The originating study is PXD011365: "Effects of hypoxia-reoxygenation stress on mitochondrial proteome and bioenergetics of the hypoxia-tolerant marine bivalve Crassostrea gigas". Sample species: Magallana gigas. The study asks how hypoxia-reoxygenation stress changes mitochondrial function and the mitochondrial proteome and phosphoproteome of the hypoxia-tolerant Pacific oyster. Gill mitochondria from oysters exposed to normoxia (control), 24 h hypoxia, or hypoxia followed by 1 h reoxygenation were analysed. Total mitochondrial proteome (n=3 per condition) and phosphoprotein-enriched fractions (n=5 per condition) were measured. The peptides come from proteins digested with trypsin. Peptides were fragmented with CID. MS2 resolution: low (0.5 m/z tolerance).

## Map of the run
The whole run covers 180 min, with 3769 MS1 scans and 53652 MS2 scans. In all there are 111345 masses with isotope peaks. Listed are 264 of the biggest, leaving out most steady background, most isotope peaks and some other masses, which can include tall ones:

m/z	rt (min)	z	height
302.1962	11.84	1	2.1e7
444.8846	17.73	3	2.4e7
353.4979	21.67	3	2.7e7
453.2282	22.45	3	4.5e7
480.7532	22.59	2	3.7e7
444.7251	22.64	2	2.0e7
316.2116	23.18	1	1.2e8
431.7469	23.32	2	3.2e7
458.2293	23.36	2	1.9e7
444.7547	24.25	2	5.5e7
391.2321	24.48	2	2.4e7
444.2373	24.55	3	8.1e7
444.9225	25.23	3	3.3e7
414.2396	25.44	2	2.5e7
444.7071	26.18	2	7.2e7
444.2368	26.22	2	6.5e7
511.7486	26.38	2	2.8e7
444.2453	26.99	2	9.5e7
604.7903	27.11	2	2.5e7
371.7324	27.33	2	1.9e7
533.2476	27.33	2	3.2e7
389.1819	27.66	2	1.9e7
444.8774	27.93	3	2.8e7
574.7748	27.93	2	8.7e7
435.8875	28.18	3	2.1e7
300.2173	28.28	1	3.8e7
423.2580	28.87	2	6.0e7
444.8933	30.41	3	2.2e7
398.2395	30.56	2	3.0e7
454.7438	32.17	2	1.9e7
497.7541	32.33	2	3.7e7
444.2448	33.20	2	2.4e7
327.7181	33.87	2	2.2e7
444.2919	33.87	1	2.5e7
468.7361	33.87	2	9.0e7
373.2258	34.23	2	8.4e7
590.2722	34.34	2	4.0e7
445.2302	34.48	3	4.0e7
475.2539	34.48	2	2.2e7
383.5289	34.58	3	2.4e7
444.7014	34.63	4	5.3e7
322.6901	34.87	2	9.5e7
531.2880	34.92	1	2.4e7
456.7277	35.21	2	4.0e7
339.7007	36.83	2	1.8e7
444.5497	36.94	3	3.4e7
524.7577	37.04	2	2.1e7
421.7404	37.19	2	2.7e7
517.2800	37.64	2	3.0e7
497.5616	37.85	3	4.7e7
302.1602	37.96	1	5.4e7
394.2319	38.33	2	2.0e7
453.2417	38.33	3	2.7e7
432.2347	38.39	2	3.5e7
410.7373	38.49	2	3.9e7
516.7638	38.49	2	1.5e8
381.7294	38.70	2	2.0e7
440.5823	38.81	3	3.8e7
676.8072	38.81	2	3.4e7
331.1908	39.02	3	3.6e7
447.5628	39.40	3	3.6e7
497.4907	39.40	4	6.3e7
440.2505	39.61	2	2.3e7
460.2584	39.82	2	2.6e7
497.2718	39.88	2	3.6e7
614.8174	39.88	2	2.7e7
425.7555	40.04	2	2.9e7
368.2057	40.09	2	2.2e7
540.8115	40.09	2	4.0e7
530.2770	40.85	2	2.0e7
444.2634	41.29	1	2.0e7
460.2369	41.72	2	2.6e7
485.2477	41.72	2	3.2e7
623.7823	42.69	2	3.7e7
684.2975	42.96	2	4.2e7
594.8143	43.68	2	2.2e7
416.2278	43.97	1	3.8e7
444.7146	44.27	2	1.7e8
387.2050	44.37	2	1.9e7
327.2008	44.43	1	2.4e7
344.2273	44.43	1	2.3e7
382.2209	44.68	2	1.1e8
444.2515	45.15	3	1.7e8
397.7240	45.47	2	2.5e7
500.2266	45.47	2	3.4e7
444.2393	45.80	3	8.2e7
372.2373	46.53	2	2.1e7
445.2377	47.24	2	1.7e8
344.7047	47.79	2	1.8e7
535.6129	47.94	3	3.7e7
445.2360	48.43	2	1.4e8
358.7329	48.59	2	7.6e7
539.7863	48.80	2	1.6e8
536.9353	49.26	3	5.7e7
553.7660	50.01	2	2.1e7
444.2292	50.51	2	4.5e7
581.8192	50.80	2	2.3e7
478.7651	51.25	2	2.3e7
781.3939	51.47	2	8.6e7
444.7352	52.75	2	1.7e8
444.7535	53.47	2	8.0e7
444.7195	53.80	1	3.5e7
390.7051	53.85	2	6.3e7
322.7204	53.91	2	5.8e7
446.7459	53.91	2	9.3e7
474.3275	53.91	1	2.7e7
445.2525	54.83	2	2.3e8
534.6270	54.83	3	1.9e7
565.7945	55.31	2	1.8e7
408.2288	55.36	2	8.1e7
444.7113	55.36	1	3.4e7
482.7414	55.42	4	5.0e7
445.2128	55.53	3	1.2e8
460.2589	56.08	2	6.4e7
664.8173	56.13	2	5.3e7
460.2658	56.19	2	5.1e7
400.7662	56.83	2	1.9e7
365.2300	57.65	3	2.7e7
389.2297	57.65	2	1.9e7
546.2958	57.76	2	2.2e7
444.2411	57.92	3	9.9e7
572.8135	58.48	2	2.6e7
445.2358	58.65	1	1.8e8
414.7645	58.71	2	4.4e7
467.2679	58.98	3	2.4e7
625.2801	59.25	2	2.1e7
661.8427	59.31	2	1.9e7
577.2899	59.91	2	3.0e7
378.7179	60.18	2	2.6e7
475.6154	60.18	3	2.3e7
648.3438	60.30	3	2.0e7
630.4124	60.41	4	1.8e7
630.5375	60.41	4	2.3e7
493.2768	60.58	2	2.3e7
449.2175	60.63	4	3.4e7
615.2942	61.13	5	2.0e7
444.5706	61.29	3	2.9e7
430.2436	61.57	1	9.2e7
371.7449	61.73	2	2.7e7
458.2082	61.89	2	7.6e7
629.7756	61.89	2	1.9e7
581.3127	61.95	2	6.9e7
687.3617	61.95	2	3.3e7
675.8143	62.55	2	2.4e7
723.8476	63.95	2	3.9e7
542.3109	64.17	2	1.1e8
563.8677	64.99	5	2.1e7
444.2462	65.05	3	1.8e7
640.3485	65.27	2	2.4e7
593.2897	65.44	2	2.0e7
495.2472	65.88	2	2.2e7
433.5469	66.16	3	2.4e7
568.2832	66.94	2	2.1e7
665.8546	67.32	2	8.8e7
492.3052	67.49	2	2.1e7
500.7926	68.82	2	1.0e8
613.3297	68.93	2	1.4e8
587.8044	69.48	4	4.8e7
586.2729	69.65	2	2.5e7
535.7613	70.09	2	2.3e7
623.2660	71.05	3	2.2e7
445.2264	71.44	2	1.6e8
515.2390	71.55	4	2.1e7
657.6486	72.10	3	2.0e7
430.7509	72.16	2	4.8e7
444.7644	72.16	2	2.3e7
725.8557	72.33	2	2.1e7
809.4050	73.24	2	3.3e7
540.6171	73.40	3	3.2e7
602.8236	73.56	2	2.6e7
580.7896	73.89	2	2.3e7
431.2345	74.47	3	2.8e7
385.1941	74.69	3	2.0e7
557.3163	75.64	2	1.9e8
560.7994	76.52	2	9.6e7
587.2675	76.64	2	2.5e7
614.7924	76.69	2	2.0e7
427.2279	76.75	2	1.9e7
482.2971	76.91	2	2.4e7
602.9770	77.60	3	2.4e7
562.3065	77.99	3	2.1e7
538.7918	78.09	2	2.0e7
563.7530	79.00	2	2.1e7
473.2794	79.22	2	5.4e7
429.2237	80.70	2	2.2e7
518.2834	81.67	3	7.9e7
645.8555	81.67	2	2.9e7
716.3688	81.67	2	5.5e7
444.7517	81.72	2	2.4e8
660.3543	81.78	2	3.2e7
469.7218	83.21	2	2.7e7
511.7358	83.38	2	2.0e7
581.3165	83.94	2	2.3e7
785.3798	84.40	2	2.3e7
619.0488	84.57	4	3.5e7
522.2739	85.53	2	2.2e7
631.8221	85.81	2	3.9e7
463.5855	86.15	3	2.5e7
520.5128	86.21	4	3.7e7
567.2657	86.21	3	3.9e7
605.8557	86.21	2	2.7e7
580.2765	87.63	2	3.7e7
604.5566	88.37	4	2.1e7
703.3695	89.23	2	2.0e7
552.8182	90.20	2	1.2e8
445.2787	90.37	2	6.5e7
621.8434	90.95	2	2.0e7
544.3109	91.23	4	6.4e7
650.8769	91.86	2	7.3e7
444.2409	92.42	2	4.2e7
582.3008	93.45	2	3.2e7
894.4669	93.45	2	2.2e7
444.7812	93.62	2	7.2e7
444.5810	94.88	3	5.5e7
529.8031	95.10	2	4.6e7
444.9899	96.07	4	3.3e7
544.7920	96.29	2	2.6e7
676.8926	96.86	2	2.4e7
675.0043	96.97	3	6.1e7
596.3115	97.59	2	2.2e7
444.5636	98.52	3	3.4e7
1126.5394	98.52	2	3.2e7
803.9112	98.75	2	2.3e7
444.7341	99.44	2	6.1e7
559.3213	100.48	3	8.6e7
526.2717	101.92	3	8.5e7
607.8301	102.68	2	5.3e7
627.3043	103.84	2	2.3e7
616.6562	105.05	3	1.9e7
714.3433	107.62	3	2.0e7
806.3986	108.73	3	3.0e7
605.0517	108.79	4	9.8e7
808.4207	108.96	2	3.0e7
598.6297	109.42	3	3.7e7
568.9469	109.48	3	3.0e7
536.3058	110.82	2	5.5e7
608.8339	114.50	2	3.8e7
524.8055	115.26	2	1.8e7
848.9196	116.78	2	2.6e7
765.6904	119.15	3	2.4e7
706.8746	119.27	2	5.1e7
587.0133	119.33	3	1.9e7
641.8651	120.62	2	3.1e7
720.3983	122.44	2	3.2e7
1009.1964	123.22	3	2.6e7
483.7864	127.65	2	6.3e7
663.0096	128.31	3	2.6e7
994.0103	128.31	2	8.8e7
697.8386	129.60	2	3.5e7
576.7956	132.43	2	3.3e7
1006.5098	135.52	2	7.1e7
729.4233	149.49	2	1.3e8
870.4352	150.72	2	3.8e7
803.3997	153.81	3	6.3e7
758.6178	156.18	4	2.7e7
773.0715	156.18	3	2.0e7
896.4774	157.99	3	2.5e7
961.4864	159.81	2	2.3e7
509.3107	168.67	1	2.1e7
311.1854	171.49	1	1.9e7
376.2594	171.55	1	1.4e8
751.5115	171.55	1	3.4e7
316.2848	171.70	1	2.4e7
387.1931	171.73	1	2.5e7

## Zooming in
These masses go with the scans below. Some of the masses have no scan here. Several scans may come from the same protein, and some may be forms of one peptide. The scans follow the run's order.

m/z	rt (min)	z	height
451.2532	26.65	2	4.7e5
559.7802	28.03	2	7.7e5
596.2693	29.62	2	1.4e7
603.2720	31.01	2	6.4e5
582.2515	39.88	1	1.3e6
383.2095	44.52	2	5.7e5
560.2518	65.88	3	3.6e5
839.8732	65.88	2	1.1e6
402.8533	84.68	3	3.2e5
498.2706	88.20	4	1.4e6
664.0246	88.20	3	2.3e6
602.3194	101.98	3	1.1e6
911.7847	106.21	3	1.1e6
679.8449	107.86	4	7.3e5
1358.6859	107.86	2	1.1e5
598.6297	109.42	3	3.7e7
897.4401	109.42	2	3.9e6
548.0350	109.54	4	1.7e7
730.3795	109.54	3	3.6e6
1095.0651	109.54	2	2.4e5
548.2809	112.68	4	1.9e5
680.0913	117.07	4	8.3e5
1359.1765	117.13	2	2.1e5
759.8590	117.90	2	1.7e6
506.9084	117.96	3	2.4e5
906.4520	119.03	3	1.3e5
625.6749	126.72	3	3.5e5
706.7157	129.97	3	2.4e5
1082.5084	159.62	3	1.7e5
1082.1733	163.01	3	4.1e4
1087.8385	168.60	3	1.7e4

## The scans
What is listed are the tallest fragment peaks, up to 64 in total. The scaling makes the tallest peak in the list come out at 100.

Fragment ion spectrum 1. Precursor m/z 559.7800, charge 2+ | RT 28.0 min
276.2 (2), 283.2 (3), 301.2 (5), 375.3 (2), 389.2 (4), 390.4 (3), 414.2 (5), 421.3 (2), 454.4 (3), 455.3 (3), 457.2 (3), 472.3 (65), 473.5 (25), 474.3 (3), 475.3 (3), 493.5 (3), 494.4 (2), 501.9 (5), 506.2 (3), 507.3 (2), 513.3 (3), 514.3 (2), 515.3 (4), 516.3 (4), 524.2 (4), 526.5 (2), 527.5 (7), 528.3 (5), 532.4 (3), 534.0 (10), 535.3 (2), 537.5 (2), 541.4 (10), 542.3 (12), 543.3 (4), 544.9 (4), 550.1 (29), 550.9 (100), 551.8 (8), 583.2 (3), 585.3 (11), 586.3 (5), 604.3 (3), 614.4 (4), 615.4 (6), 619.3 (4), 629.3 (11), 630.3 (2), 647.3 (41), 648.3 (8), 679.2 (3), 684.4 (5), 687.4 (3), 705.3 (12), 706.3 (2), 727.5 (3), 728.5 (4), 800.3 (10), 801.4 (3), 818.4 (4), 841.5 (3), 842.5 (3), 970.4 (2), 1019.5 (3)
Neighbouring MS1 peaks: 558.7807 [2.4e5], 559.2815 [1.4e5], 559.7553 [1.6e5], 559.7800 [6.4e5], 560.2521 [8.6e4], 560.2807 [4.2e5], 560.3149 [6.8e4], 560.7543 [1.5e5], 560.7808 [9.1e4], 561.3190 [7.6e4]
Marked peaks: 301.2 y3-NH3, 472.3 y5, 506.2 a5, 516.3 b5-H2O, 534.0 b5, 550.9 prec-H2O^2, 585.3 y6, 586.3 y6 isotope, 619.3 a6, 629.3 b6-H2O, 630.3 b6-H2O isotope, 647.3 b6, 648.3 b6 isotope, 684.4 y7, 801.4 b8
Possible peptides: {"ATDM(ox)VIPGNGK": "almost certain, 99%"}
Source protein: Isocitrate dehydrogenase [NADP] (CGI_10012610, K1RZE2, Magallana gigas)

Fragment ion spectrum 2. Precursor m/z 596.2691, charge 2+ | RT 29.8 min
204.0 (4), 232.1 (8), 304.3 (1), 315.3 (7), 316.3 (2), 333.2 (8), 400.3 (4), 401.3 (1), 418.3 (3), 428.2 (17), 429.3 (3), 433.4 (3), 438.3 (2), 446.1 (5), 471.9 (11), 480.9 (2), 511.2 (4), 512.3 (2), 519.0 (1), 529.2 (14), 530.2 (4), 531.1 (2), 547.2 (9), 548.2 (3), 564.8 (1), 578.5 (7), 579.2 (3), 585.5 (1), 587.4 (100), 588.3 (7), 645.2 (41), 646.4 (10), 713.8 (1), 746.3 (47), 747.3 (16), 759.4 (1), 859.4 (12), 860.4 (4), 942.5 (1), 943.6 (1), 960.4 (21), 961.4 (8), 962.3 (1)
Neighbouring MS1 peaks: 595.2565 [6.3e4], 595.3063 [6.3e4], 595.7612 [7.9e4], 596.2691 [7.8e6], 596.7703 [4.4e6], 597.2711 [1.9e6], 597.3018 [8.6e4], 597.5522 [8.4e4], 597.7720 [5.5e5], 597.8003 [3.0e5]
Marked peaks: 204.0 a2, 232.1 b2, 333.2 b3, 418.3 a4, 428.2 b4-H2O, 429.3 b4-H2O isotope, 433.4 y3, 446.1 b4, 471.9 y8-H2O^2, 529.2 b5-H2O, 547.2 b5, 548.2 y4, 587.4 prec-H2O^2, 645.2 y5, 646.4 y5 isotope, 746.3 y6, 747.3 y6 isotope, 859.4 y7, 960.4 y8, 961.4 y8 isotope
Possible peptides: {"C(cam)ATITPDEER": "almost certain, 99%"}
Source protein: Isocitrate dehydrogenase [NADP] (CGI_10012610, K1RZE2, Magallana gigas)

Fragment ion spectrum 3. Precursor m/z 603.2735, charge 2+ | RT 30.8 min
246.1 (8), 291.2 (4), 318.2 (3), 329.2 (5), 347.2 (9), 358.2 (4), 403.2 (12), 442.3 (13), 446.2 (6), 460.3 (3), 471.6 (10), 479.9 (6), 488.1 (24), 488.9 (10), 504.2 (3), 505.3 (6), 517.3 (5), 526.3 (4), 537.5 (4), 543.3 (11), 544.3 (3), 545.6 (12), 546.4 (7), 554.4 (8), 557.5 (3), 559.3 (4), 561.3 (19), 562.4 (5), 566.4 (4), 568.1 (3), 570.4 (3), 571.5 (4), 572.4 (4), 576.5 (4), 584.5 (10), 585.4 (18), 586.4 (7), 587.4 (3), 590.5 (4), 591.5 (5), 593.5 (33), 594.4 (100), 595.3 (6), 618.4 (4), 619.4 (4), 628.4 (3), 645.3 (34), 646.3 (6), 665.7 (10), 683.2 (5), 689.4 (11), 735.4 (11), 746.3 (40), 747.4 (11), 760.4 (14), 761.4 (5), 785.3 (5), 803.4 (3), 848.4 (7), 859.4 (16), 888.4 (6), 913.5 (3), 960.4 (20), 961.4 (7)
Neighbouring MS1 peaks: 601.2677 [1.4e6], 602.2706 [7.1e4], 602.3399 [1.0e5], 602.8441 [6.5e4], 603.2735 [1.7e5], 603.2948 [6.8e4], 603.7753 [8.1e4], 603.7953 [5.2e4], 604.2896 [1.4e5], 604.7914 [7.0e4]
Marked peaks: 246.1 b2, 347.2 b3, 442.3 b4-H2O, 460.3 b4, 543.3 b5-H2O, 544.3 b5-H2O isotope, 561.3 b5, 562.4 b5 isotope, 594.4 prec-H2O^2, 628.4 y5-NH3, 645.3 y5, 646.3 y5 isotope, 746.3 y6, 747.4 y6 isotope, 859.4 y7, 960.4 y8, 961.4 y8 isotope
Possible peptides: {"C(pam)ATITPDEER": "about even, 40%", "other": "about even, 60%"}
Source protein: Isocitrate dehydrogenase [NADP] (CGI_10012610, K1RZE2, Magallana gigas), if the peptide is right

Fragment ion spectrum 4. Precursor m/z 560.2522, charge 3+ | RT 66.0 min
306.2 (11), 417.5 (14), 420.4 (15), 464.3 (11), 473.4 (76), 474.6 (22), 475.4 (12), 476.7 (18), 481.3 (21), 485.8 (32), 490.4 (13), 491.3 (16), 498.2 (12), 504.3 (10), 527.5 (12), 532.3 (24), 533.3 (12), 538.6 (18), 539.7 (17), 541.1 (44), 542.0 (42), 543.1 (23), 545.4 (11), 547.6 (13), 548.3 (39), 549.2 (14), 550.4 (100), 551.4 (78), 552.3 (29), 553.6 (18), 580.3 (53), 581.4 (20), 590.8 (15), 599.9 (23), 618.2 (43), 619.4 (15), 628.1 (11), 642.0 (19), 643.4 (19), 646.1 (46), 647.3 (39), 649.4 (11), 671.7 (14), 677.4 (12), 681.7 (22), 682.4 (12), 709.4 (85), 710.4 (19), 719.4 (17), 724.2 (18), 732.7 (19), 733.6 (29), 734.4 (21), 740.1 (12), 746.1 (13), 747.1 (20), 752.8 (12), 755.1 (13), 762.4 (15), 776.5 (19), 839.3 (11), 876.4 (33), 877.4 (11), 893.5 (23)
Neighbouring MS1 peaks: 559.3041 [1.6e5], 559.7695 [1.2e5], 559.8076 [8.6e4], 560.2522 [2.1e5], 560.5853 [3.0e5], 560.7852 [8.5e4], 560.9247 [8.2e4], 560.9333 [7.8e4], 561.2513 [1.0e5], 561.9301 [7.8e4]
Marked peaks: 420.4 y7^2, 481.3 b5, 485.8 y8^2, 550.4 y9^2, 580.3 b6, 581.4 b6 isotope, 599.9 y10^2, 709.4 b7, 710.4 b7 isotope, 724.2 y6, 752.8 b14^2, 755.1 y13^2, 839.3 y7
Possible peptides: {"VANPVVEMDGDEM(ox)TR": "almost certain, 98%"}
Source protein: Isocitrate dehydrogenase [NADP] (CGI_10012610, K1RZE2, Magallana gigas)

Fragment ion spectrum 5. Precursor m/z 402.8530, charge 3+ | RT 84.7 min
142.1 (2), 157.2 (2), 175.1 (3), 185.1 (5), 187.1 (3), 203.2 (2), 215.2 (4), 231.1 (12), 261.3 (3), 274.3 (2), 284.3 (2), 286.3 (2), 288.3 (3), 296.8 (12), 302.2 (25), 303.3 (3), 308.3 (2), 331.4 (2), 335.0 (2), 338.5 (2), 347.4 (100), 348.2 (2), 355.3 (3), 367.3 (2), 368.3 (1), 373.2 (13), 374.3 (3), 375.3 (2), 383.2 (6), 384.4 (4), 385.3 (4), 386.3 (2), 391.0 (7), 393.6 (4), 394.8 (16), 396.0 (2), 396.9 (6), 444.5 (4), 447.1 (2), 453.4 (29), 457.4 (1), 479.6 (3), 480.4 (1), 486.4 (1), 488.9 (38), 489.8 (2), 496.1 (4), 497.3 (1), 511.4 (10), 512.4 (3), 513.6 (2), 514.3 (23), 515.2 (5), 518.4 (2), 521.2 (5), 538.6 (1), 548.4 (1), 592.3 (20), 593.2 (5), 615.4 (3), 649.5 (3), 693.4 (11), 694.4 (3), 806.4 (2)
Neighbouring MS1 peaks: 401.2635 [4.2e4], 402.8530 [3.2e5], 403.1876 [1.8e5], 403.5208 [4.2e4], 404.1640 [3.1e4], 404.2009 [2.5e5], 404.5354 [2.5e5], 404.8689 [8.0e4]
Marked peaks: no ion series assigned
Possible peptides: no reliable match

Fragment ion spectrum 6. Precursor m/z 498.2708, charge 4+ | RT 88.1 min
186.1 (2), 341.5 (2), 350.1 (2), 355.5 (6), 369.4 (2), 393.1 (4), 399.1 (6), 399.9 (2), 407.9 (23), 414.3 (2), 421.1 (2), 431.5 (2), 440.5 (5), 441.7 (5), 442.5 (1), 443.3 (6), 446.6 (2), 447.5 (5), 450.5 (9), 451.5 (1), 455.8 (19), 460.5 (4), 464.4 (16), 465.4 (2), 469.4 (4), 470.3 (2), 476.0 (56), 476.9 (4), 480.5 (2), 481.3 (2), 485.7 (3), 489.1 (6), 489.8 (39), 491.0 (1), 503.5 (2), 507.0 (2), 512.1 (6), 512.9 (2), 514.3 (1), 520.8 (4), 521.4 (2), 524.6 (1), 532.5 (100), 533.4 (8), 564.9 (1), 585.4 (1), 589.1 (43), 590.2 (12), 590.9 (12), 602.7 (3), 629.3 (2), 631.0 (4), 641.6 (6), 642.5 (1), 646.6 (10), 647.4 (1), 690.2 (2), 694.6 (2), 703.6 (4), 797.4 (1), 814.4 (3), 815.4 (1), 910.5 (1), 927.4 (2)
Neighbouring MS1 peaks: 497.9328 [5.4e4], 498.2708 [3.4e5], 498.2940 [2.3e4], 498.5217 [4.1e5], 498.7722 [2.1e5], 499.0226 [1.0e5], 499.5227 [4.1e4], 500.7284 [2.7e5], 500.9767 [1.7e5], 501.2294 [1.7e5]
Marked peaks: 186.1 b2, 407.9 b8^2, 464.4 b9^2, 476.0 y8^2, 532.5 y9^2, 589.1 y10^2, 646.6 y11^2, 703.6 y12^2, 814.4 b8, 815.4 b8 isotope
Possible peptides: {"GKLDGNNDLIAFSQKLEK": "almost certain, 99%"}
Source protein: Isocitrate dehydrogenase [NADP] (CGI_10012610, K1RZE2, Magallana gigas)

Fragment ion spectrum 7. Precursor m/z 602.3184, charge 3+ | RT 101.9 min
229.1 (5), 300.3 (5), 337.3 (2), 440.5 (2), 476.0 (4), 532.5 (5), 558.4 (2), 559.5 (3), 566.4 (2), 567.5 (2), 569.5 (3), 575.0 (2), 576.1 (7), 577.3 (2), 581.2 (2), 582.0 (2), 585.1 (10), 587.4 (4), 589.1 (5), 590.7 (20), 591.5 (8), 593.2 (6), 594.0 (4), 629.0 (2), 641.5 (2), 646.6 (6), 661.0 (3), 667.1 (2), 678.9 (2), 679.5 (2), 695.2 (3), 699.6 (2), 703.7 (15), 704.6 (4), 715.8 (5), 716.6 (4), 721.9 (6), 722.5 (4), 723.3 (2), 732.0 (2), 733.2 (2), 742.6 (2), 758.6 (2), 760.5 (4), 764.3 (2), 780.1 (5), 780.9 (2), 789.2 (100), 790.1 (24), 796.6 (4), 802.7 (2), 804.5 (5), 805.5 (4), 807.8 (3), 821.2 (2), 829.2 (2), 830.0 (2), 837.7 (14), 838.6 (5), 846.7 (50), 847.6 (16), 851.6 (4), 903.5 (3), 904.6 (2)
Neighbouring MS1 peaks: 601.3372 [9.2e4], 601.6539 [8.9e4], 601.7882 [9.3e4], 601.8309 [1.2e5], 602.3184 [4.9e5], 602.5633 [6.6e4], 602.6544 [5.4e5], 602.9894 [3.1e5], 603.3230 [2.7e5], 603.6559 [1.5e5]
Marked peaks: 229.1 b2, 532.5 y9^2, 703.7 y12^2, 760.5 y13^2, 789.2 y14^2, 837.7 y15-H2O^2, 846.7 y15^2
Possible peptides: {"LDGNNDLIAFSQKLEK": "almost certain, 99%"}
Source protein: Isocitrate dehydrogenase [NADP] (CGI_10012610, K1RZE2, Magallana gigas)

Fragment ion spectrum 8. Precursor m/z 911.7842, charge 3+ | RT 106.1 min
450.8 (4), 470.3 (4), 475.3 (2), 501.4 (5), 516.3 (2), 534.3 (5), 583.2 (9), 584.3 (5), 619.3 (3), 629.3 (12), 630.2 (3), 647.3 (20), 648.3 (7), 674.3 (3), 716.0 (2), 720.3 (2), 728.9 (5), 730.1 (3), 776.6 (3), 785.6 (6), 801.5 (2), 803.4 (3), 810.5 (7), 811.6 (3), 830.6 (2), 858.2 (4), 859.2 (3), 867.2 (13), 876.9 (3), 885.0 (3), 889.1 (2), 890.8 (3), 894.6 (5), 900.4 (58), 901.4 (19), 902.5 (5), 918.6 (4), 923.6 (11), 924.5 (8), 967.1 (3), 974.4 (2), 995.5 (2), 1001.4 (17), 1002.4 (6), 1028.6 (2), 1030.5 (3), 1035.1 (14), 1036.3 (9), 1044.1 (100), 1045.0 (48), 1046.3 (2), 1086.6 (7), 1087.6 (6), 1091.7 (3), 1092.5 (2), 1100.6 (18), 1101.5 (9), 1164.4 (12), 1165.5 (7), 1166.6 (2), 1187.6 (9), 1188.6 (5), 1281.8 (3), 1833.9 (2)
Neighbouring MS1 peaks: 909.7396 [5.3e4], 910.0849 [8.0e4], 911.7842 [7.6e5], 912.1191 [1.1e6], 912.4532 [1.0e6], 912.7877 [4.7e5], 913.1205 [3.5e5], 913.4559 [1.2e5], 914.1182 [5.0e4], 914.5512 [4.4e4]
Marked peaks: 450.8 y8^2, 501.4 y9^2, 534.3 b5, 583.2 y10^2, 619.3 a6, 629.3 b6-H2O, 630.2 b6-H2O isotope, 647.3 b6, 648.3 b6 isotope, 674.3 y6, 728.9 b14^2, 785.6 b15^2, 803.4 y7, 867.2 b16^2, 900.4 y8, 901.4 y8 isotope, 967.1 y17^2, 995.5 y18^2, 1001.4 y9, 1002.4 y9 isotope, 1030.5 b19^2, 1035.1 y19-H2O^2, 1044.1 y19^2, 1100.6 y20^2, 1164.4 y10, 1165.5 y10 isotope, 1833.9 b17
Possible peptides: {"ATDM(ox)VIPGN(deam)GKLELIYTPEGGQEQR": "highly likely, 95%"}
Source protein: Isocitrate dehydrogenase [NADP] (CGI_10012610, K1RZE2, Magallana gigas)

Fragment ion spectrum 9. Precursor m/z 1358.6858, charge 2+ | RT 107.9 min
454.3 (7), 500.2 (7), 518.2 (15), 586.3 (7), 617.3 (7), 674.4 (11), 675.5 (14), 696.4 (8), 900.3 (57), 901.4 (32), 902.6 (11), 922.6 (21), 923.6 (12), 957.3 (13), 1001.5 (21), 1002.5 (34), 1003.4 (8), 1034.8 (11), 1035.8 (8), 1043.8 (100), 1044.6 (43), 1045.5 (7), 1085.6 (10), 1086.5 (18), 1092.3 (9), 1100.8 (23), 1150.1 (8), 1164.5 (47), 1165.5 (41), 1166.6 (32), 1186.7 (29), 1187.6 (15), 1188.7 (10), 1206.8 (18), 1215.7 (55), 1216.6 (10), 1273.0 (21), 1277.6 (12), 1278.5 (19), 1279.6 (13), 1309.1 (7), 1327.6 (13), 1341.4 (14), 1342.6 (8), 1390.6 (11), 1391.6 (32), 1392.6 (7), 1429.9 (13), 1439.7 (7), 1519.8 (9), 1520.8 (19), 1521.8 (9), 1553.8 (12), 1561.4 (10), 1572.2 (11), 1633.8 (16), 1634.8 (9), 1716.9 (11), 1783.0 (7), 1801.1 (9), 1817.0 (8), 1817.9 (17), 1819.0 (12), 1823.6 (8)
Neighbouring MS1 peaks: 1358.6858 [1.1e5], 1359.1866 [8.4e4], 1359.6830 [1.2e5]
Compared with scan 8, this peptide measures about 16.97 Da lighter. Recurring here: that scan's y6, y8, y9, y10 and y19^2. Moved by the same mass: scan 8's b17 to 1817.0.
Marked peaks: 500.2 b5-H2O, 518.2 b5, 617.3 y5, 674.4 y6, 900.3 y8, 901.4 y8 isotope, 1001.5 y9, 1043.8 y19^2, 1164.5 y10, 1165.5 y10 isotope, 1277.6 y11, 1390.6 y12, 1439.7 b14, 1519.8 y13, 1817.0 b17, 1817.9 y16, 1819.0 y16 isotope
Possible peptides: {"ATDMVIPGNGKLELIYTPEGGQEQR": "almost certain, 99%"}
Source protein: Isocitrate dehydrogenase [NADP] (CGI_10012610, K1RZE2, Magallana gigas)

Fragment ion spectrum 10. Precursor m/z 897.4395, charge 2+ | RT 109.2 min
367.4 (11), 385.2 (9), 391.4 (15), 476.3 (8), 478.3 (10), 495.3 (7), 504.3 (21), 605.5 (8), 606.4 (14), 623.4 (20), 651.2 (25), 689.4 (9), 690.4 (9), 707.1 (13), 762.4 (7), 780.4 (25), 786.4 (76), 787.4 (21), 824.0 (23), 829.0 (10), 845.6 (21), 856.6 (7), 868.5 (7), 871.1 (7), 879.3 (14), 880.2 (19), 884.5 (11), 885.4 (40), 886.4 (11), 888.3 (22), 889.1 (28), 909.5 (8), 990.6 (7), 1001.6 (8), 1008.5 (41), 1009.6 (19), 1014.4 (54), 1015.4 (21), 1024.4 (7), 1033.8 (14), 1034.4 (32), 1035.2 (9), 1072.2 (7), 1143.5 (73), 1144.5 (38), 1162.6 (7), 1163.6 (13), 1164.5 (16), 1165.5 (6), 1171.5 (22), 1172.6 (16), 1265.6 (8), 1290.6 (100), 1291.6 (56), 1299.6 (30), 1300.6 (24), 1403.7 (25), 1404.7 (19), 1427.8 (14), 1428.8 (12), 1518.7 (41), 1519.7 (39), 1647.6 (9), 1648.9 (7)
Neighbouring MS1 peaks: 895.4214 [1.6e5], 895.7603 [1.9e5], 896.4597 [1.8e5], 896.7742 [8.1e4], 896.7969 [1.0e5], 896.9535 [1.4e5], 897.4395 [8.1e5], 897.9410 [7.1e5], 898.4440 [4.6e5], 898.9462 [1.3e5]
Marked peaks: 391.4 b3, 476.3 a4, 478.3 y4-NH3, 495.3 y4, 504.3 b4, 606.4 y5-NH3, 623.4 y5 or a5, 651.2 b5, 762.4 b6-H2O, 780.4 b6, 786.4 y6, 787.4 y6 isotope, 824.0 y13^2, 868.5 y7-NH3, 885.4 y7, 886.4 y7 isotope, 888.3 prec-H2O^2, 909.5 b7, 990.6 b8-H2O, 1008.5 b8, 1009.6 b8 isotope, 1014.4 y8, 1015.4 y8 isotope, 1143.5 y9, 1144.5 y9 isotope, 1171.5 b9, 1172.6 b9 isotope, 1290.6 y10, 1291.6 y10 isotope, 1299.6 b10, 1300.6 b10 isotope, 1403.7 y11, 1404.7 y11 isotope, 1427.8 b11, 1428.8 b11 isotope, 1518.7 y12, 1519.7 y12 isotope, 1647.6 b13
Possible peptides: {"FKDIFEEVYQQGYK": "almost certain, 99%"}
Source protein: Isocitrate dehydrogenase [NADP] (CGI_10012610, K1RZE2, Magallana gigas)

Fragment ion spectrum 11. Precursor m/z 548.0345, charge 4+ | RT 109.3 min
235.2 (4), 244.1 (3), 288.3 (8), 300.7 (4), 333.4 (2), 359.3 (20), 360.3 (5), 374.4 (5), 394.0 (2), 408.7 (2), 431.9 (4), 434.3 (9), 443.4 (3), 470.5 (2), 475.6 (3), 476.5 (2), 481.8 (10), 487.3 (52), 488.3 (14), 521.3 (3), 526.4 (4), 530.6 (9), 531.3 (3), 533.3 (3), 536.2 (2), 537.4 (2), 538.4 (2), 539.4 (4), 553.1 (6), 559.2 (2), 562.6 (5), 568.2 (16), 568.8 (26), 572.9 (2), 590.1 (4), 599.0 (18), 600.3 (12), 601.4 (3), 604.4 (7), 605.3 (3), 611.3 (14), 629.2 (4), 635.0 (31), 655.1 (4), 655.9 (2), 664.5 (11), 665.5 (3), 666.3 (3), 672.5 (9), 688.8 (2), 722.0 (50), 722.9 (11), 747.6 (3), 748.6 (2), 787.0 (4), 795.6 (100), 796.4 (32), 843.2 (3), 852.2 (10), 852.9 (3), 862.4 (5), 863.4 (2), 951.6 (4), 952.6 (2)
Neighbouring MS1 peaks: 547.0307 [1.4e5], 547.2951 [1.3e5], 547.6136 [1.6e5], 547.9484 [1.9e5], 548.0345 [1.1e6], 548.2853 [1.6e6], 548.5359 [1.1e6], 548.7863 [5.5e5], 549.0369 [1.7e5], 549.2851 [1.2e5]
Marked peaks: 288.3 y2, 359.3 y3, 360.3 y3 isotope, 481.8 b12^3, 487.3 y4, 488.3 y4 isotope, 530.6 b13^3, 568.2 b5, 599.0 b10^2, 600.3 y5, 601.4 y5 isotope, 635.0 b16^3, 664.5 b11^2, 672.5 b17^3, 722.0 b12^2, 795.6 b13^2, 852.2 b14^2, 862.4 y7, 863.4 y7 isotope, 951.6 b16^2
Possible peptides: {"NVKPEHYLNTMDFLQAIR": "almost certain, 99%"}
Source protein: Isocitrate dehydrogenase [NADP] (CGI_10012610, K1RZE2, Magallana gigas)

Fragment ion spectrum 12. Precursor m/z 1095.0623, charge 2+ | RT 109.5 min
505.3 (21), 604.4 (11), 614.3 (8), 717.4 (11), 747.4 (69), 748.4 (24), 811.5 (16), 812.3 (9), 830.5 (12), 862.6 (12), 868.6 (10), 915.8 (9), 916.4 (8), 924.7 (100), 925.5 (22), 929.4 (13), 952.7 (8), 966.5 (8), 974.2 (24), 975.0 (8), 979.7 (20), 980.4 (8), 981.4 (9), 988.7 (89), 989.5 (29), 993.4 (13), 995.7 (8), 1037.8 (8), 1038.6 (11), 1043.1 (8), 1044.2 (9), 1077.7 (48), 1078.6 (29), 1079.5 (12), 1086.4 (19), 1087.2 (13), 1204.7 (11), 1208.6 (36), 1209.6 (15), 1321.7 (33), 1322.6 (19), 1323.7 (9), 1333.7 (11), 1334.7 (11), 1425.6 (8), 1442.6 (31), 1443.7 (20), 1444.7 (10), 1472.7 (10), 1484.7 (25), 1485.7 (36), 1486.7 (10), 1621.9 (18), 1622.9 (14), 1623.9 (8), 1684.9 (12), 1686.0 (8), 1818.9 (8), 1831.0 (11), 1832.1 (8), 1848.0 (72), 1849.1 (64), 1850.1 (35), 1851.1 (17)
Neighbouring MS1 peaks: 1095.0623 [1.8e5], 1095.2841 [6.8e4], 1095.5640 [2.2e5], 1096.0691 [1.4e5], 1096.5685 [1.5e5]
Marked peaks: 747.4 y6, 748.4 y6 isotope, 811.5 y13^2, 862.6 y7, 924.7 y15^2, 981.4 b8, 988.7 y16^2, 993.4 y8, 1086.4 prec-H2O^2, 1208.6 y10, 1209.6 y10 isotope, 1321.7 y11, 1322.6 y11 isotope, 1425.6 b12-NH3, 1442.6 b12, 1443.7 b12 isotope, 1484.7 y12, 1621.9 y13, 1622.9 y13 isotope, 1684.9 b14-H2O, 1686.0 b14-H2O isotope, 1831.0 b15, 1832.1 b15 isotope, 1848.0 y15, 1849.1 y15 isotope
Possible peptides: {"NVKPEHYLNTMDFLQAIR": "almost certain, 99%"}
Source protein: Isocitrate dehydrogenase [NADP] (CGI_10012610, K1RZE2, Magallana gigas)

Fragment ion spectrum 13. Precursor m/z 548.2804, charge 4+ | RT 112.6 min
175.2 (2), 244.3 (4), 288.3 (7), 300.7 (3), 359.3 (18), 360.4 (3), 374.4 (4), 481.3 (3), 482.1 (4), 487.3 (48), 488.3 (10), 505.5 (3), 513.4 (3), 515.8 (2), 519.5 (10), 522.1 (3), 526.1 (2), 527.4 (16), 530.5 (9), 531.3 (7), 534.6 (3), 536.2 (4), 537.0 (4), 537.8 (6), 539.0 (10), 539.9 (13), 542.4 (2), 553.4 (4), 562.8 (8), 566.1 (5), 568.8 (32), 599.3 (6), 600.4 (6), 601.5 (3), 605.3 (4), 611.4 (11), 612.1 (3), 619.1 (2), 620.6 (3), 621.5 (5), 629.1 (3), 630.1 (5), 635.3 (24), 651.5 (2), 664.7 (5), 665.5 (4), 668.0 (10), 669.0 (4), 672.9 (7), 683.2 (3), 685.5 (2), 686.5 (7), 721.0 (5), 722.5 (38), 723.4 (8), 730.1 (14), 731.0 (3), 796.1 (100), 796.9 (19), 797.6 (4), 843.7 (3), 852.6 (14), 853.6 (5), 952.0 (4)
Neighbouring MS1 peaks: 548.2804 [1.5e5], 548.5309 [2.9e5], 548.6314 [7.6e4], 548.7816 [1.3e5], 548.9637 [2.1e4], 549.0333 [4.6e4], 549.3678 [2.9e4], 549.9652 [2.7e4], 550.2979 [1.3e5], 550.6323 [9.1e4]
Against scan 11, this peptide measures about 0.98 Da heavier. Recurring here: that scan's b10^2, b14^2, b16^2, b16^3, y2, y3, y4 and y5.
Marked peaks: 175.2 y1, 288.3 y2, 359.3 y3, 360.4 y3 isotope, 487.3 y4, 488.3 y4 isotope, 539.0 y9-H2O^2, 539.9 b9-H2O^2, 568.8 b14^3, 599.3 b10^2, 600.4 y5, 601.5 y5 isotope, 605.3 y10^2, 635.3 b16^3, 722.5 b12^2, 796.1 b13^2, 852.6 b14^2, 952.0 b16^2
Possible peptides: {"NVKPEHYLN(deam)TMDFLQAIR": "more likely than not, 65%", "N(deam)VKPEHYLNTMDFLQAIR": "less likely, 25%"}
The peaks do not settle the modification site.
Source protein: Isocitrate dehydrogenase [NADP] (CGI_10012610, K1RZE2, Magallana gigas)

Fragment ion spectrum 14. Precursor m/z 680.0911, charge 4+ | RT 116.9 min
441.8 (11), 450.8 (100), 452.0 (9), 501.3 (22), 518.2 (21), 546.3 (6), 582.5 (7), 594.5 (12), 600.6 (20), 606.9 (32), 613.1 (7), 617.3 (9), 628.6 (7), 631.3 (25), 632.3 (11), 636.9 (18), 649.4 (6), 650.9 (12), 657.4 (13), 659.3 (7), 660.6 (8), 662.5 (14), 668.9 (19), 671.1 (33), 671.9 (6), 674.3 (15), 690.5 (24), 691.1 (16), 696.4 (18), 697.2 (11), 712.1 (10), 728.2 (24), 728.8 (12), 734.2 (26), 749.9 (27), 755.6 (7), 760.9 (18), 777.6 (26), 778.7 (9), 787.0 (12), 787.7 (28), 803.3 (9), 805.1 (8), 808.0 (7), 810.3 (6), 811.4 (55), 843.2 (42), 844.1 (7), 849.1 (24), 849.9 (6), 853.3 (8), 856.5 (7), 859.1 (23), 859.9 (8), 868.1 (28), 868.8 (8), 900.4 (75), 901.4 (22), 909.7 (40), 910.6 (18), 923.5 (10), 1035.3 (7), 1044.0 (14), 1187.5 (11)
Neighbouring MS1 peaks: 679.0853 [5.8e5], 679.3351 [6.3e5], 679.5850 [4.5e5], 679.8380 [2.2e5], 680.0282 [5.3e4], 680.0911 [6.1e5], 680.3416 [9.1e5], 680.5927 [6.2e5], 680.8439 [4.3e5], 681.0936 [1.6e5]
Against scan 9, this peptide measures about 0.98 Da heavier. Shared peaks include that scan's b5, y5, y6 and y19^2.
Marked peaks: 450.8 y8^2 or b9^2, 501.3 y9^2, 518.2 b5, 606.9 y16^3, 617.3 y5, 631.3 b6, 632.3 b6 isotope, 674.3 y6, 777.6 b15^2, 803.3 y7, 808.0 y14-H2O^2, 849.9 b16-H2O^2, 859.1 b16^2, 900.4 y8 or b9, 909.7 y16^2 or b17^2, 1044.0 y19^2
Possible peptides: {"ATDMVIPGN(deam)GKLELIYTPEGGQEQR": "more likely than not, 75%", "other": "less likely, 25%"}
Source protein: Isocitrate dehydrogenase [NADP] (CGI_10012610, K1RZE2, Magallana gigas), if the peptide is right

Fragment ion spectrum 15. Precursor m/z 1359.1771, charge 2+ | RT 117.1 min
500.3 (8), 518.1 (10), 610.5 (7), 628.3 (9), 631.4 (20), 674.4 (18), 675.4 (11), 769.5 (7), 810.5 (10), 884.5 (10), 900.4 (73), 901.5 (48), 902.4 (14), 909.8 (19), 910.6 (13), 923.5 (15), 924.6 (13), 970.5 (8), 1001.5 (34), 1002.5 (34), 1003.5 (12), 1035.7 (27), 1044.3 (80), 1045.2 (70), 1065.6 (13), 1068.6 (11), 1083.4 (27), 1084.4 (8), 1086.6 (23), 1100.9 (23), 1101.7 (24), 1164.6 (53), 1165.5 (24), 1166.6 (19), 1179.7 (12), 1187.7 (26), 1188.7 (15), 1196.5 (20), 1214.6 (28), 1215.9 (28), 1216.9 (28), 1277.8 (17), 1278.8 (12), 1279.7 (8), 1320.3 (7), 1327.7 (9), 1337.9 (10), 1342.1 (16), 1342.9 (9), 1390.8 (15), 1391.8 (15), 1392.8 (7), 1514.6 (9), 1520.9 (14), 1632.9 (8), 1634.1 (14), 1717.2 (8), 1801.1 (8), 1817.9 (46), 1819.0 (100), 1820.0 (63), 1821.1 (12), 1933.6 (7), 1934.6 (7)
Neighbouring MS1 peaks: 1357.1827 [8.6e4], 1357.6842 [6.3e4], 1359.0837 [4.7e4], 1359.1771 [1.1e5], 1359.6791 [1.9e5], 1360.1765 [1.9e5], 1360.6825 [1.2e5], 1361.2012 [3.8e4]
Marked peaks: no ion series assigned
Possible peptides: unidentified

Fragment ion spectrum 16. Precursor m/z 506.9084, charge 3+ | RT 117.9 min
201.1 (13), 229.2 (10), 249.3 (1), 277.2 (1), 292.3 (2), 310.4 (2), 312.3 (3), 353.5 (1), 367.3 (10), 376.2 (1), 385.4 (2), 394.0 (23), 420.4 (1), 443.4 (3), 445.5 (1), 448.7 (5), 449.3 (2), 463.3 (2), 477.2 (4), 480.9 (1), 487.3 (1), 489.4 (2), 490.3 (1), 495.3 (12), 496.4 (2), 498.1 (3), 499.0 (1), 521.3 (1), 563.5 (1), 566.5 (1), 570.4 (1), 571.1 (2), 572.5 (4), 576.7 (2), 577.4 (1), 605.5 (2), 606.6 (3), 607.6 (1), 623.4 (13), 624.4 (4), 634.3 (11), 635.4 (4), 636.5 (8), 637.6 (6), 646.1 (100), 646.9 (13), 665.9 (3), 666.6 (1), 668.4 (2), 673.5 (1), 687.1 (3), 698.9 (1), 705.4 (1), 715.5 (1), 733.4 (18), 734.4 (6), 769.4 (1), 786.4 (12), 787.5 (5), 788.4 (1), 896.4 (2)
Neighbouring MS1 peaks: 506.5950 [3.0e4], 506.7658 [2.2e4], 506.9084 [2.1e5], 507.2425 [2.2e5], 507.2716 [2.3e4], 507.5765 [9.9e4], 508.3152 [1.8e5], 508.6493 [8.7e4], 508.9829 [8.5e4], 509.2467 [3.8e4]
Compared with scan 10, the neutral mass is about 275.16 Da lighter. The peaks in common include that scan's y4 and y6. Moved by the same mass: that scan's b4 to 229.2 (b2 here), b7 to 634.3 (b5 here), b8 to 733.4 (b6 here), b9 to 896.4 (b7 here).
Marked peaks: 201.1 a2, 229.2 b2, 292.3 y2-H2O, 312.3 y5^2, 367.3 y3 or b6^2, 394.0 y6^2, 443.4 y7^2, 448.7 b7^2, 495.3 y4, 496.4 y4 isotope, 572.5 y9^2, 623.4 y5, 624.4 y5 isotope, 634.3 b5, 635.4 b5 isotope, 646.1 y10^2, 687.1 b11^2, 733.4 b6, 734.4 b6 isotope, 786.4 y6, 787.5 y6 isotope, 896.4 b7
Possible peptides: {"DIFEEVYQQGYK": "almost certain, 99%"}
Source protein: Isocitrate dehydrogenase [NADP] (CGI_10012610, K1RZE2, Magallana gigas)

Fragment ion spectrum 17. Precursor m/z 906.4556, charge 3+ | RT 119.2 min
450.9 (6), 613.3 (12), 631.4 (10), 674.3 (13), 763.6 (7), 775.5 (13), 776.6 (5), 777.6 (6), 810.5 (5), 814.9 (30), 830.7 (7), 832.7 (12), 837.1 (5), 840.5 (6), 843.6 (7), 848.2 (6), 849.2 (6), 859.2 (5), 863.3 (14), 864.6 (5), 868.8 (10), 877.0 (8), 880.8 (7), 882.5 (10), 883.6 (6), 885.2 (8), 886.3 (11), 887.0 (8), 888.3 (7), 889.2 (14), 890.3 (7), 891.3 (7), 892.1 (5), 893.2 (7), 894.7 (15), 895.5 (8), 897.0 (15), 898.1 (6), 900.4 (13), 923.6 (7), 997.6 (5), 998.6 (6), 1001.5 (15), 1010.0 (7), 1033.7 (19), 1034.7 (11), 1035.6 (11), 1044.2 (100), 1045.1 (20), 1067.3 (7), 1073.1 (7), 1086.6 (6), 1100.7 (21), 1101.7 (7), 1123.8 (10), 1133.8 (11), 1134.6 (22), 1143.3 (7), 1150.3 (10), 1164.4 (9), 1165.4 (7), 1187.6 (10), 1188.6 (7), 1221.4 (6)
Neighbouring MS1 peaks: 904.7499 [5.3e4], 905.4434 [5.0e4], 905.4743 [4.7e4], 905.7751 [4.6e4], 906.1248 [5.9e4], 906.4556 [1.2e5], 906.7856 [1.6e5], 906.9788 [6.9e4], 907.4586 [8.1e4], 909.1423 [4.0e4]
Against scan 9, the neutral mass is about 0.99 Da heavier. Shared peaks include scan 9's y6, y9, y10 and y19^2.
Marked peaks: 613.3 b6-H2O, 631.4 b6, 674.3 y6, 777.6 b15^2, 859.2 b16^2, 882.5 b9-H2O or y8-H2O, 900.4 y8 or b9, 1001.5 y9, 1044.2 y19^2, 1100.7 y20^2, 1134.6 b22-H2O^2, 1150.3 y21^2, 1164.4 y10, 1165.4 y10 isotope
Possible peptides: {"ATDMVIPGN(deam)GKLELIYTPEGGQEQR": "more likely than not, 80%", "other": "less likely, 20%"}
Source protein: Isocitrate dehydrogenase [NADP] (CGI_10012610, K1RZE2, Magallana gigas), if the peptide is right

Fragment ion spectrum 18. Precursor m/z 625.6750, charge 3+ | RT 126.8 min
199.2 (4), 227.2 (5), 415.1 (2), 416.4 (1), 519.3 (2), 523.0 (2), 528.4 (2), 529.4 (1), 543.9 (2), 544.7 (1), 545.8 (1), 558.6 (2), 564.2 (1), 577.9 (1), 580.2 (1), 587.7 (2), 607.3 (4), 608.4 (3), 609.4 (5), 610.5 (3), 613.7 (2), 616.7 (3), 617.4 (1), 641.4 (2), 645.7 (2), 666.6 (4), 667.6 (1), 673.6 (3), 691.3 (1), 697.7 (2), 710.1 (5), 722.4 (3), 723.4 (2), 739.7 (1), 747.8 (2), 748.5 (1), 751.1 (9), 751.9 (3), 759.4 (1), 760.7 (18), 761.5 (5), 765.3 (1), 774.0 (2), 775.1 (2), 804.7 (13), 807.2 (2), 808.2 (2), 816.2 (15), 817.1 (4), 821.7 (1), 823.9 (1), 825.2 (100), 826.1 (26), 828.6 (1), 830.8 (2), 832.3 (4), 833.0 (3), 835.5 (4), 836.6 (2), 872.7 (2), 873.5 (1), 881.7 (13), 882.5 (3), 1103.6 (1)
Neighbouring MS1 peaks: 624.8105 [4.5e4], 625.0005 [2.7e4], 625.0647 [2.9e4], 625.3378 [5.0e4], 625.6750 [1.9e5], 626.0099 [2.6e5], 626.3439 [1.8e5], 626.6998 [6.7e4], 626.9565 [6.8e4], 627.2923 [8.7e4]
Marked peaks: 199.2 a2, 227.2 b2, 666.6 y11^2, 710.1 y12^2, 760.7 y13^2, 816.2 y14-H2O^2, 825.2 y14^2, 881.7 y15^2
Possible peptides: {"ILETSLENLDLDPFKK": "almost certain, 98%"}
Source protein: 39S ribosomal protein L37, mitochondrial (A0A8W8L4X7, Magallana gigas)

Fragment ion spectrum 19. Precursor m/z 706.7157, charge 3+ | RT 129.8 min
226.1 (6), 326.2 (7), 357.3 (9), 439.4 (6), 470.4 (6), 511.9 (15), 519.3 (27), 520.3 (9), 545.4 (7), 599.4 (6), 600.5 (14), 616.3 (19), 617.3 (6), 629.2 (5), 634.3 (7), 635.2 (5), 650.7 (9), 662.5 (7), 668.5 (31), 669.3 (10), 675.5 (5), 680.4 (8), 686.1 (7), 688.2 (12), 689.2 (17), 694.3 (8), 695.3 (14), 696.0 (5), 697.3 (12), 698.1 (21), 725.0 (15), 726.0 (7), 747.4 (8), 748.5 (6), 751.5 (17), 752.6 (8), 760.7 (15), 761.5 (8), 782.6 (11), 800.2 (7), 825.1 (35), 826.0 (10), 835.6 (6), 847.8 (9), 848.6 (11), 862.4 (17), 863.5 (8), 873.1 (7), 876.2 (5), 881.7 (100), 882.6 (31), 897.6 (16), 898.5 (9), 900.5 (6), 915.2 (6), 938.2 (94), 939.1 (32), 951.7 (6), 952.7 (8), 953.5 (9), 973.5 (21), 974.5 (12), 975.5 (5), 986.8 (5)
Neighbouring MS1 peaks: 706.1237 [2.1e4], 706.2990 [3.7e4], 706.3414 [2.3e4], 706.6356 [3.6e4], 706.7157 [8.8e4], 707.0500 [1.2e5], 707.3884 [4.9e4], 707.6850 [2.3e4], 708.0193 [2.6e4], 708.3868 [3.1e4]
Against scan 18, this peptide measures about 243.12 Da heavier. The peaks in common include scan 18's y13^2, y14^2 and y15^2. Moved by the same mass: scan 18's b2 to 470.4 (b4 here).
Marked peaks: 226.1 b2-H2O, 357.3 b3, 470.4 b4, 519.3 y4, 520.3 y4 isotope, 545.4 y9^2, 599.4 b5, 616.3 y5-H2O, 634.3 y5, 668.5 y17^3, 747.4 y6, 751.5 y13-H2O^2, 760.7 y13^2, 825.1 y14^2, 862.4 y7, 863.5 y7 isotope, 881.7 y15^2, 900.5 b8, 938.2 y16^2, 986.8 b17^2
Possible peptides: {"DKILETSLENLDLDPFKK": "almost certain, 99%"}
Source protein: 39S ribosomal protein L37, mitochondrial (A0A8W8L4X7, Magallana gigas)

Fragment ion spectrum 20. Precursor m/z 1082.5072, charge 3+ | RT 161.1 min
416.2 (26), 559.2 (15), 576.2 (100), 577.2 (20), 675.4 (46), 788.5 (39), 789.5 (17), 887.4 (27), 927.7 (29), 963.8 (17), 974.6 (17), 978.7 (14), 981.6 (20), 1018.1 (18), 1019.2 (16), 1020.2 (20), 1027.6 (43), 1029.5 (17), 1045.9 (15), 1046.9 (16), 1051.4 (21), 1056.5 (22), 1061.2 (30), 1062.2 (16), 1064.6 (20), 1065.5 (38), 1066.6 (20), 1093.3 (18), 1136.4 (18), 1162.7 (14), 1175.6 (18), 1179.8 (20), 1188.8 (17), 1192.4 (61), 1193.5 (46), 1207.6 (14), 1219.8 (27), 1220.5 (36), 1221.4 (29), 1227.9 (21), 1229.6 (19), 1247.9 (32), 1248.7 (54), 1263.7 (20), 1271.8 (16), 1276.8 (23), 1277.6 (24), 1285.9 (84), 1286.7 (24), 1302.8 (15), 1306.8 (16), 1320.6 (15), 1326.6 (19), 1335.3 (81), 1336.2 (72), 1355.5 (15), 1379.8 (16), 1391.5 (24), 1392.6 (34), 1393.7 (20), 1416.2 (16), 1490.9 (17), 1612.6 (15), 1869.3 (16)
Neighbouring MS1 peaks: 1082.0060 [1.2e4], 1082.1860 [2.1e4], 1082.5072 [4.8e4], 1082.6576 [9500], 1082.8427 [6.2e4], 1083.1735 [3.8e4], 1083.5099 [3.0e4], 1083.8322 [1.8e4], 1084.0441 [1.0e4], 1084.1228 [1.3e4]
Marked peaks: 416.2 y4, 559.2 y5-NH3, 576.2 y5, 577.2 y5 isotope, 675.4 y6, 788.5 y7, 789.5 y7 isotope, 887.4 y8, 927.7 y18^2, 974.6 y9, 1027.6 y20^2, 1065.5 a10, 1093.3 b10, 1220.5 b24-H2O^2, 1227.9 y24^2, 1229.6 b24^2, 1263.7 b12, 1285.9 b25^2, 1326.6 b26-H2O^2, 1392.6 b13, 1393.7 b13 isotope, 1612.6 b15
Possible peptides: {"NYDGDVQSDVVAQ(deam)GYGSLGLMTSVLVC(cam)PDGK": "about even, 45%", "other": "about even, 55%"}
Source protein: Isocitrate dehydrogenase [NADP] (CGI_10012610, K1RZE2, Magallana gigas), if the peptide is right

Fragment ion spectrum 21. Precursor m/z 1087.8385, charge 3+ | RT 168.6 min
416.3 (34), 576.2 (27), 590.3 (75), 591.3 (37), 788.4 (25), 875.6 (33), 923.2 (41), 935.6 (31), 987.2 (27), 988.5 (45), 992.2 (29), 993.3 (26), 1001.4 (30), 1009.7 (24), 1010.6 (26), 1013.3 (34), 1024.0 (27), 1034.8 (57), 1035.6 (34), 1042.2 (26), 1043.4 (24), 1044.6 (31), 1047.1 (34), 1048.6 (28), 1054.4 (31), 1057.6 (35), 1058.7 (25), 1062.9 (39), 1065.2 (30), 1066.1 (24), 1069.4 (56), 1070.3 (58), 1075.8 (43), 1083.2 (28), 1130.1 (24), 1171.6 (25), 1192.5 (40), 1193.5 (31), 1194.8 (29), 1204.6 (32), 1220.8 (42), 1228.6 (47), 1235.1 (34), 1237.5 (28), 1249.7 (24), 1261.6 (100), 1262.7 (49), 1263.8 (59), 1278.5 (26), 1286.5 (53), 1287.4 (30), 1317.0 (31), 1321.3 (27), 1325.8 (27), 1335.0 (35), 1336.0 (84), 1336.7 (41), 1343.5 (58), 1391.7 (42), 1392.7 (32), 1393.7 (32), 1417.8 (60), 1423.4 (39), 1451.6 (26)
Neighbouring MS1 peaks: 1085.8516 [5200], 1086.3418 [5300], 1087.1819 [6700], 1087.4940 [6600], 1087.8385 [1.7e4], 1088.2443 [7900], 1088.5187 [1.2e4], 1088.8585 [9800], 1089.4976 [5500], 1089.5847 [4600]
Marked peaks: 416.3 y4, 576.2 y5, 788.4 y7, 1075.8 y10, 1192.5 b11, 1193.5 b11 isotope, 1235.1 y24^2, 1237.5 b24^2, 1263.8 b12, 1336.0 y12, 1343.5 b26^2, 1391.7 b13, 1423.4 b27^2
Possible peptides: {"NYDGDVQSDVVAQGYGSLGLM(ox)TSVLVC(cam)PDGK at M+1": "more likely than not, 75%", "N(deam)YDGDVQSDVVAQGYGSLGLM(ox)TSVLVC(cam)PDGK": "less likely, 5%", "other": "less likely, 20%"}
Source protein: Isocitrate dehydrogenase [NADP] (CGI_10012610, K1RZE2, Magallana gigas), if the peptide is right

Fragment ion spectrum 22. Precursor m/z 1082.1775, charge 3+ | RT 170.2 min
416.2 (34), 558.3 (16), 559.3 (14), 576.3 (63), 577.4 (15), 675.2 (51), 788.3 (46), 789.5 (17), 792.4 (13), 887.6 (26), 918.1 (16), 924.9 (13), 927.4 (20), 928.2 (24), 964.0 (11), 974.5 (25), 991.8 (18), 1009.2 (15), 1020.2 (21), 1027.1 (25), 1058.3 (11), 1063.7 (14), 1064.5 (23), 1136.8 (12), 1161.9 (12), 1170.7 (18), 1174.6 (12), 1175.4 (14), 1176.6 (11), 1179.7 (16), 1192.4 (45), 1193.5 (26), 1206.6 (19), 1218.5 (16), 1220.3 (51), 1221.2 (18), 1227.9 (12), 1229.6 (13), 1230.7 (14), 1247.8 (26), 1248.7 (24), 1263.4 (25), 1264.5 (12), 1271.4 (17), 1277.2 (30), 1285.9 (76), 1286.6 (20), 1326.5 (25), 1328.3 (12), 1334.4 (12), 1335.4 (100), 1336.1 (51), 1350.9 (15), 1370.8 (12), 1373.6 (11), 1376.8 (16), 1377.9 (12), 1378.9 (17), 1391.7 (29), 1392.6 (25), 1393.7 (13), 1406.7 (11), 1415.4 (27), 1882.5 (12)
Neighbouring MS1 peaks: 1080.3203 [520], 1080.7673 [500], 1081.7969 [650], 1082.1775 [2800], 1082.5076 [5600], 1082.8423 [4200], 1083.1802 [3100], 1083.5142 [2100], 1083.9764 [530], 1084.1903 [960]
Marked peaks: 416.2 y4, 558.3 y5-H2O, 576.3 y5, 577.4 y5 isotope, 675.2 y6, 788.3 y7, 792.4 b7, 887.6 y8, 927.4 y18^2, 974.5 y9, 991.8 y19^2, 1020.2 b20^2, 1027.1 y20^2, 1170.7 b23-H2O^2, 1174.6 b11-H2O or y23-H2O^2, 1175.4 b11-NH3 or y23-NH3^2, 1179.7 b23^2, 1192.4 b11, 1193.5 b11 isotope, 1206.6 y11, 1220.3 b24-H2O^2, 1263.4 b12, 1264.5 b12 isotope, 1285.9 b25^2, 1326.5 b26-H2O^2, 1335.4 b26^2, 1373.6 b13-H2O, 1376.8 y13, 1377.9 y13 isotope, 1391.7 b13, 1392.6 b13 isotope, 1415.4 b27^2
Possible peptides: {"NYDGDVQSDVVAQGYGSLGLMTSVLVC(cam)PDGK": "highly likely, 90%"}
Source protein: Isocitrate dehydrogenase [NADP] (CGI_10012610, K1RZE2, Magallana gigas)

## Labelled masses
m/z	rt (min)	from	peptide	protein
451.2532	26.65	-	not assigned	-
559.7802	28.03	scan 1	ATDM(ox)VIPGNGK	Isocitrate dehydrogenase [NADP] (K1RZE2)
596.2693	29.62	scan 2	C(cam)ATITPDEER	Isocitrate dehydrogenase [NADP] (K1RZE2)
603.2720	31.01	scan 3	C(pam)ATITPDEER (only a guess)	Isocitrate dehydrogenase [NADP] (K1RZE2), if the peptide is right
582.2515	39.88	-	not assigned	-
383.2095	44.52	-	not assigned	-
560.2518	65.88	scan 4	VANPVVEMDGDEM(ox)TR	Isocitrate dehydrogenase [NADP] (K1RZE2)
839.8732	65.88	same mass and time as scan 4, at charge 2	VANPVVEMDGDEM(ox)TR	Isocitrate dehydrogenase [NADP] (K1RZE2)
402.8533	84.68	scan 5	not assigned	-
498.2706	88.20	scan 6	GKLDGNNDLIAFSQKLEK	Isocitrate dehydrogenase [NADP] (K1RZE2)
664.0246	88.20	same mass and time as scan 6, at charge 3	GKLDGNNDLIAFSQKLEK	Isocitrate dehydrogenase [NADP] (K1RZE2)
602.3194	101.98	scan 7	LDGNNDLIAFSQKLEK	Isocitrate dehydrogenase [NADP] (K1RZE2)
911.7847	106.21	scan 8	ATDM(ox)VIPGN(deam)GKLELIYTPEGGQEQR	Isocitrate dehydrogenase [NADP] (K1RZE2)
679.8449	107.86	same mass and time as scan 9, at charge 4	ATDMVIPGNGKLELIYTPEGGQEQR	Isocitrate dehydrogenase [NADP] (K1RZE2)
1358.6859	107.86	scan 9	ATDMVIPGNGKLELIYTPEGGQEQR	Isocitrate dehydrogenase [NADP] (K1RZE2)
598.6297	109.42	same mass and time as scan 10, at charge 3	FKDIFEEVYQQGYK	Isocitrate dehydrogenase [NADP] (K1RZE2)
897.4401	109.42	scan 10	FKDIFEEVYQQGYK	Isocitrate dehydrogenase [NADP] (K1RZE2)
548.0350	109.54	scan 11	NVKPEHYLNTMDFLQAIR	Isocitrate dehydrogenase [NADP] (K1RZE2)
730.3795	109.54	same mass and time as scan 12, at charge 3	NVKPEHYLNTMDFLQAIR	Isocitrate dehydrogenase [NADP] (K1RZE2)
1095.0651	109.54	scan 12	NVKPEHYLNTMDFLQAIR	Isocitrate dehydrogenase [NADP] (K1RZE2)
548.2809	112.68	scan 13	NVKPEHYLN(deam)TMDFLQAIR (site uncertain)	Isocitrate dehydrogenase [NADP] (K1RZE2)
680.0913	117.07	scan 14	ATDMVIPGN(deam)GKLELIYTPEGGQEQR (uncertain)	Isocitrate dehydrogenase [NADP] (K1RZE2), if the peptide is right
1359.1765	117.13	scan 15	not assigned	-
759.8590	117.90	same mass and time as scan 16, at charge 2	DIFEEVYQQGYK	Isocitrate dehydrogenase [NADP] (K1RZE2)
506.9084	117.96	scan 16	DIFEEVYQQGYK	Isocitrate dehydrogenase [NADP] (K1RZE2)
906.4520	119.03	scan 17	ATDMVIPGN(deam)GKLELIYTPEGGQEQR (uncertain)	Isocitrate dehydrogenase [NADP] (K1RZE2), if the peptide is right
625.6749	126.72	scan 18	ILETSLENLDLDPFKK	39S ribosomal protein L37, mitochondrial (A0A8W8L4X7)
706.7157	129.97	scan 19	DKILETSLENLDLDPFKK	39S ribosomal protein L37, mitochondrial (A0A8W8L4X7)
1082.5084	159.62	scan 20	NYDGDVQSDVVAQ(deam)GYGSLGLMTSVLVC(cam)PDGK (only a guess)	Isocitrate dehydrogenase [NADP] (K1RZE2), if the peptide is right
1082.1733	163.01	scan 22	NYDGDVQSDVVAQGYGSLGLMTSVLVC(cam)PDGK	Isocitrate dehydrogenase [NADP] (K1RZE2)
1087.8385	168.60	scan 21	NYDGDVQSDVVAQGYGSLGLM(ox)TSVLVC(cam)PDGK at M+1 (uncertain)	Isocitrate dehydrogenase [NADP] (K1RZE2), if the peptide is right

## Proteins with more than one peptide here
- Scans 1, 2, 4, 6, 7, 8, 9, 10, 11, 12, 13, 16 and 22: 10 peptides of Isocitrate dehydrogenase [NADP] (CGI_10012610, K1RZE2, Magallana gigas). These scans cover residues 43-57, 110-119, 178-202, 259-272, 307-337, 380-397 and 421-438 of its 444 residues. Scans 3, 14, 17, 20 and 21 may belong here too.
- Scans 18 and 19: 2 peptides of 39S ribosomal protein L37, mitochondrial (A0A8W8L4X7, Magallana gigas). These scans cover residues 388-405 of its 430 residues.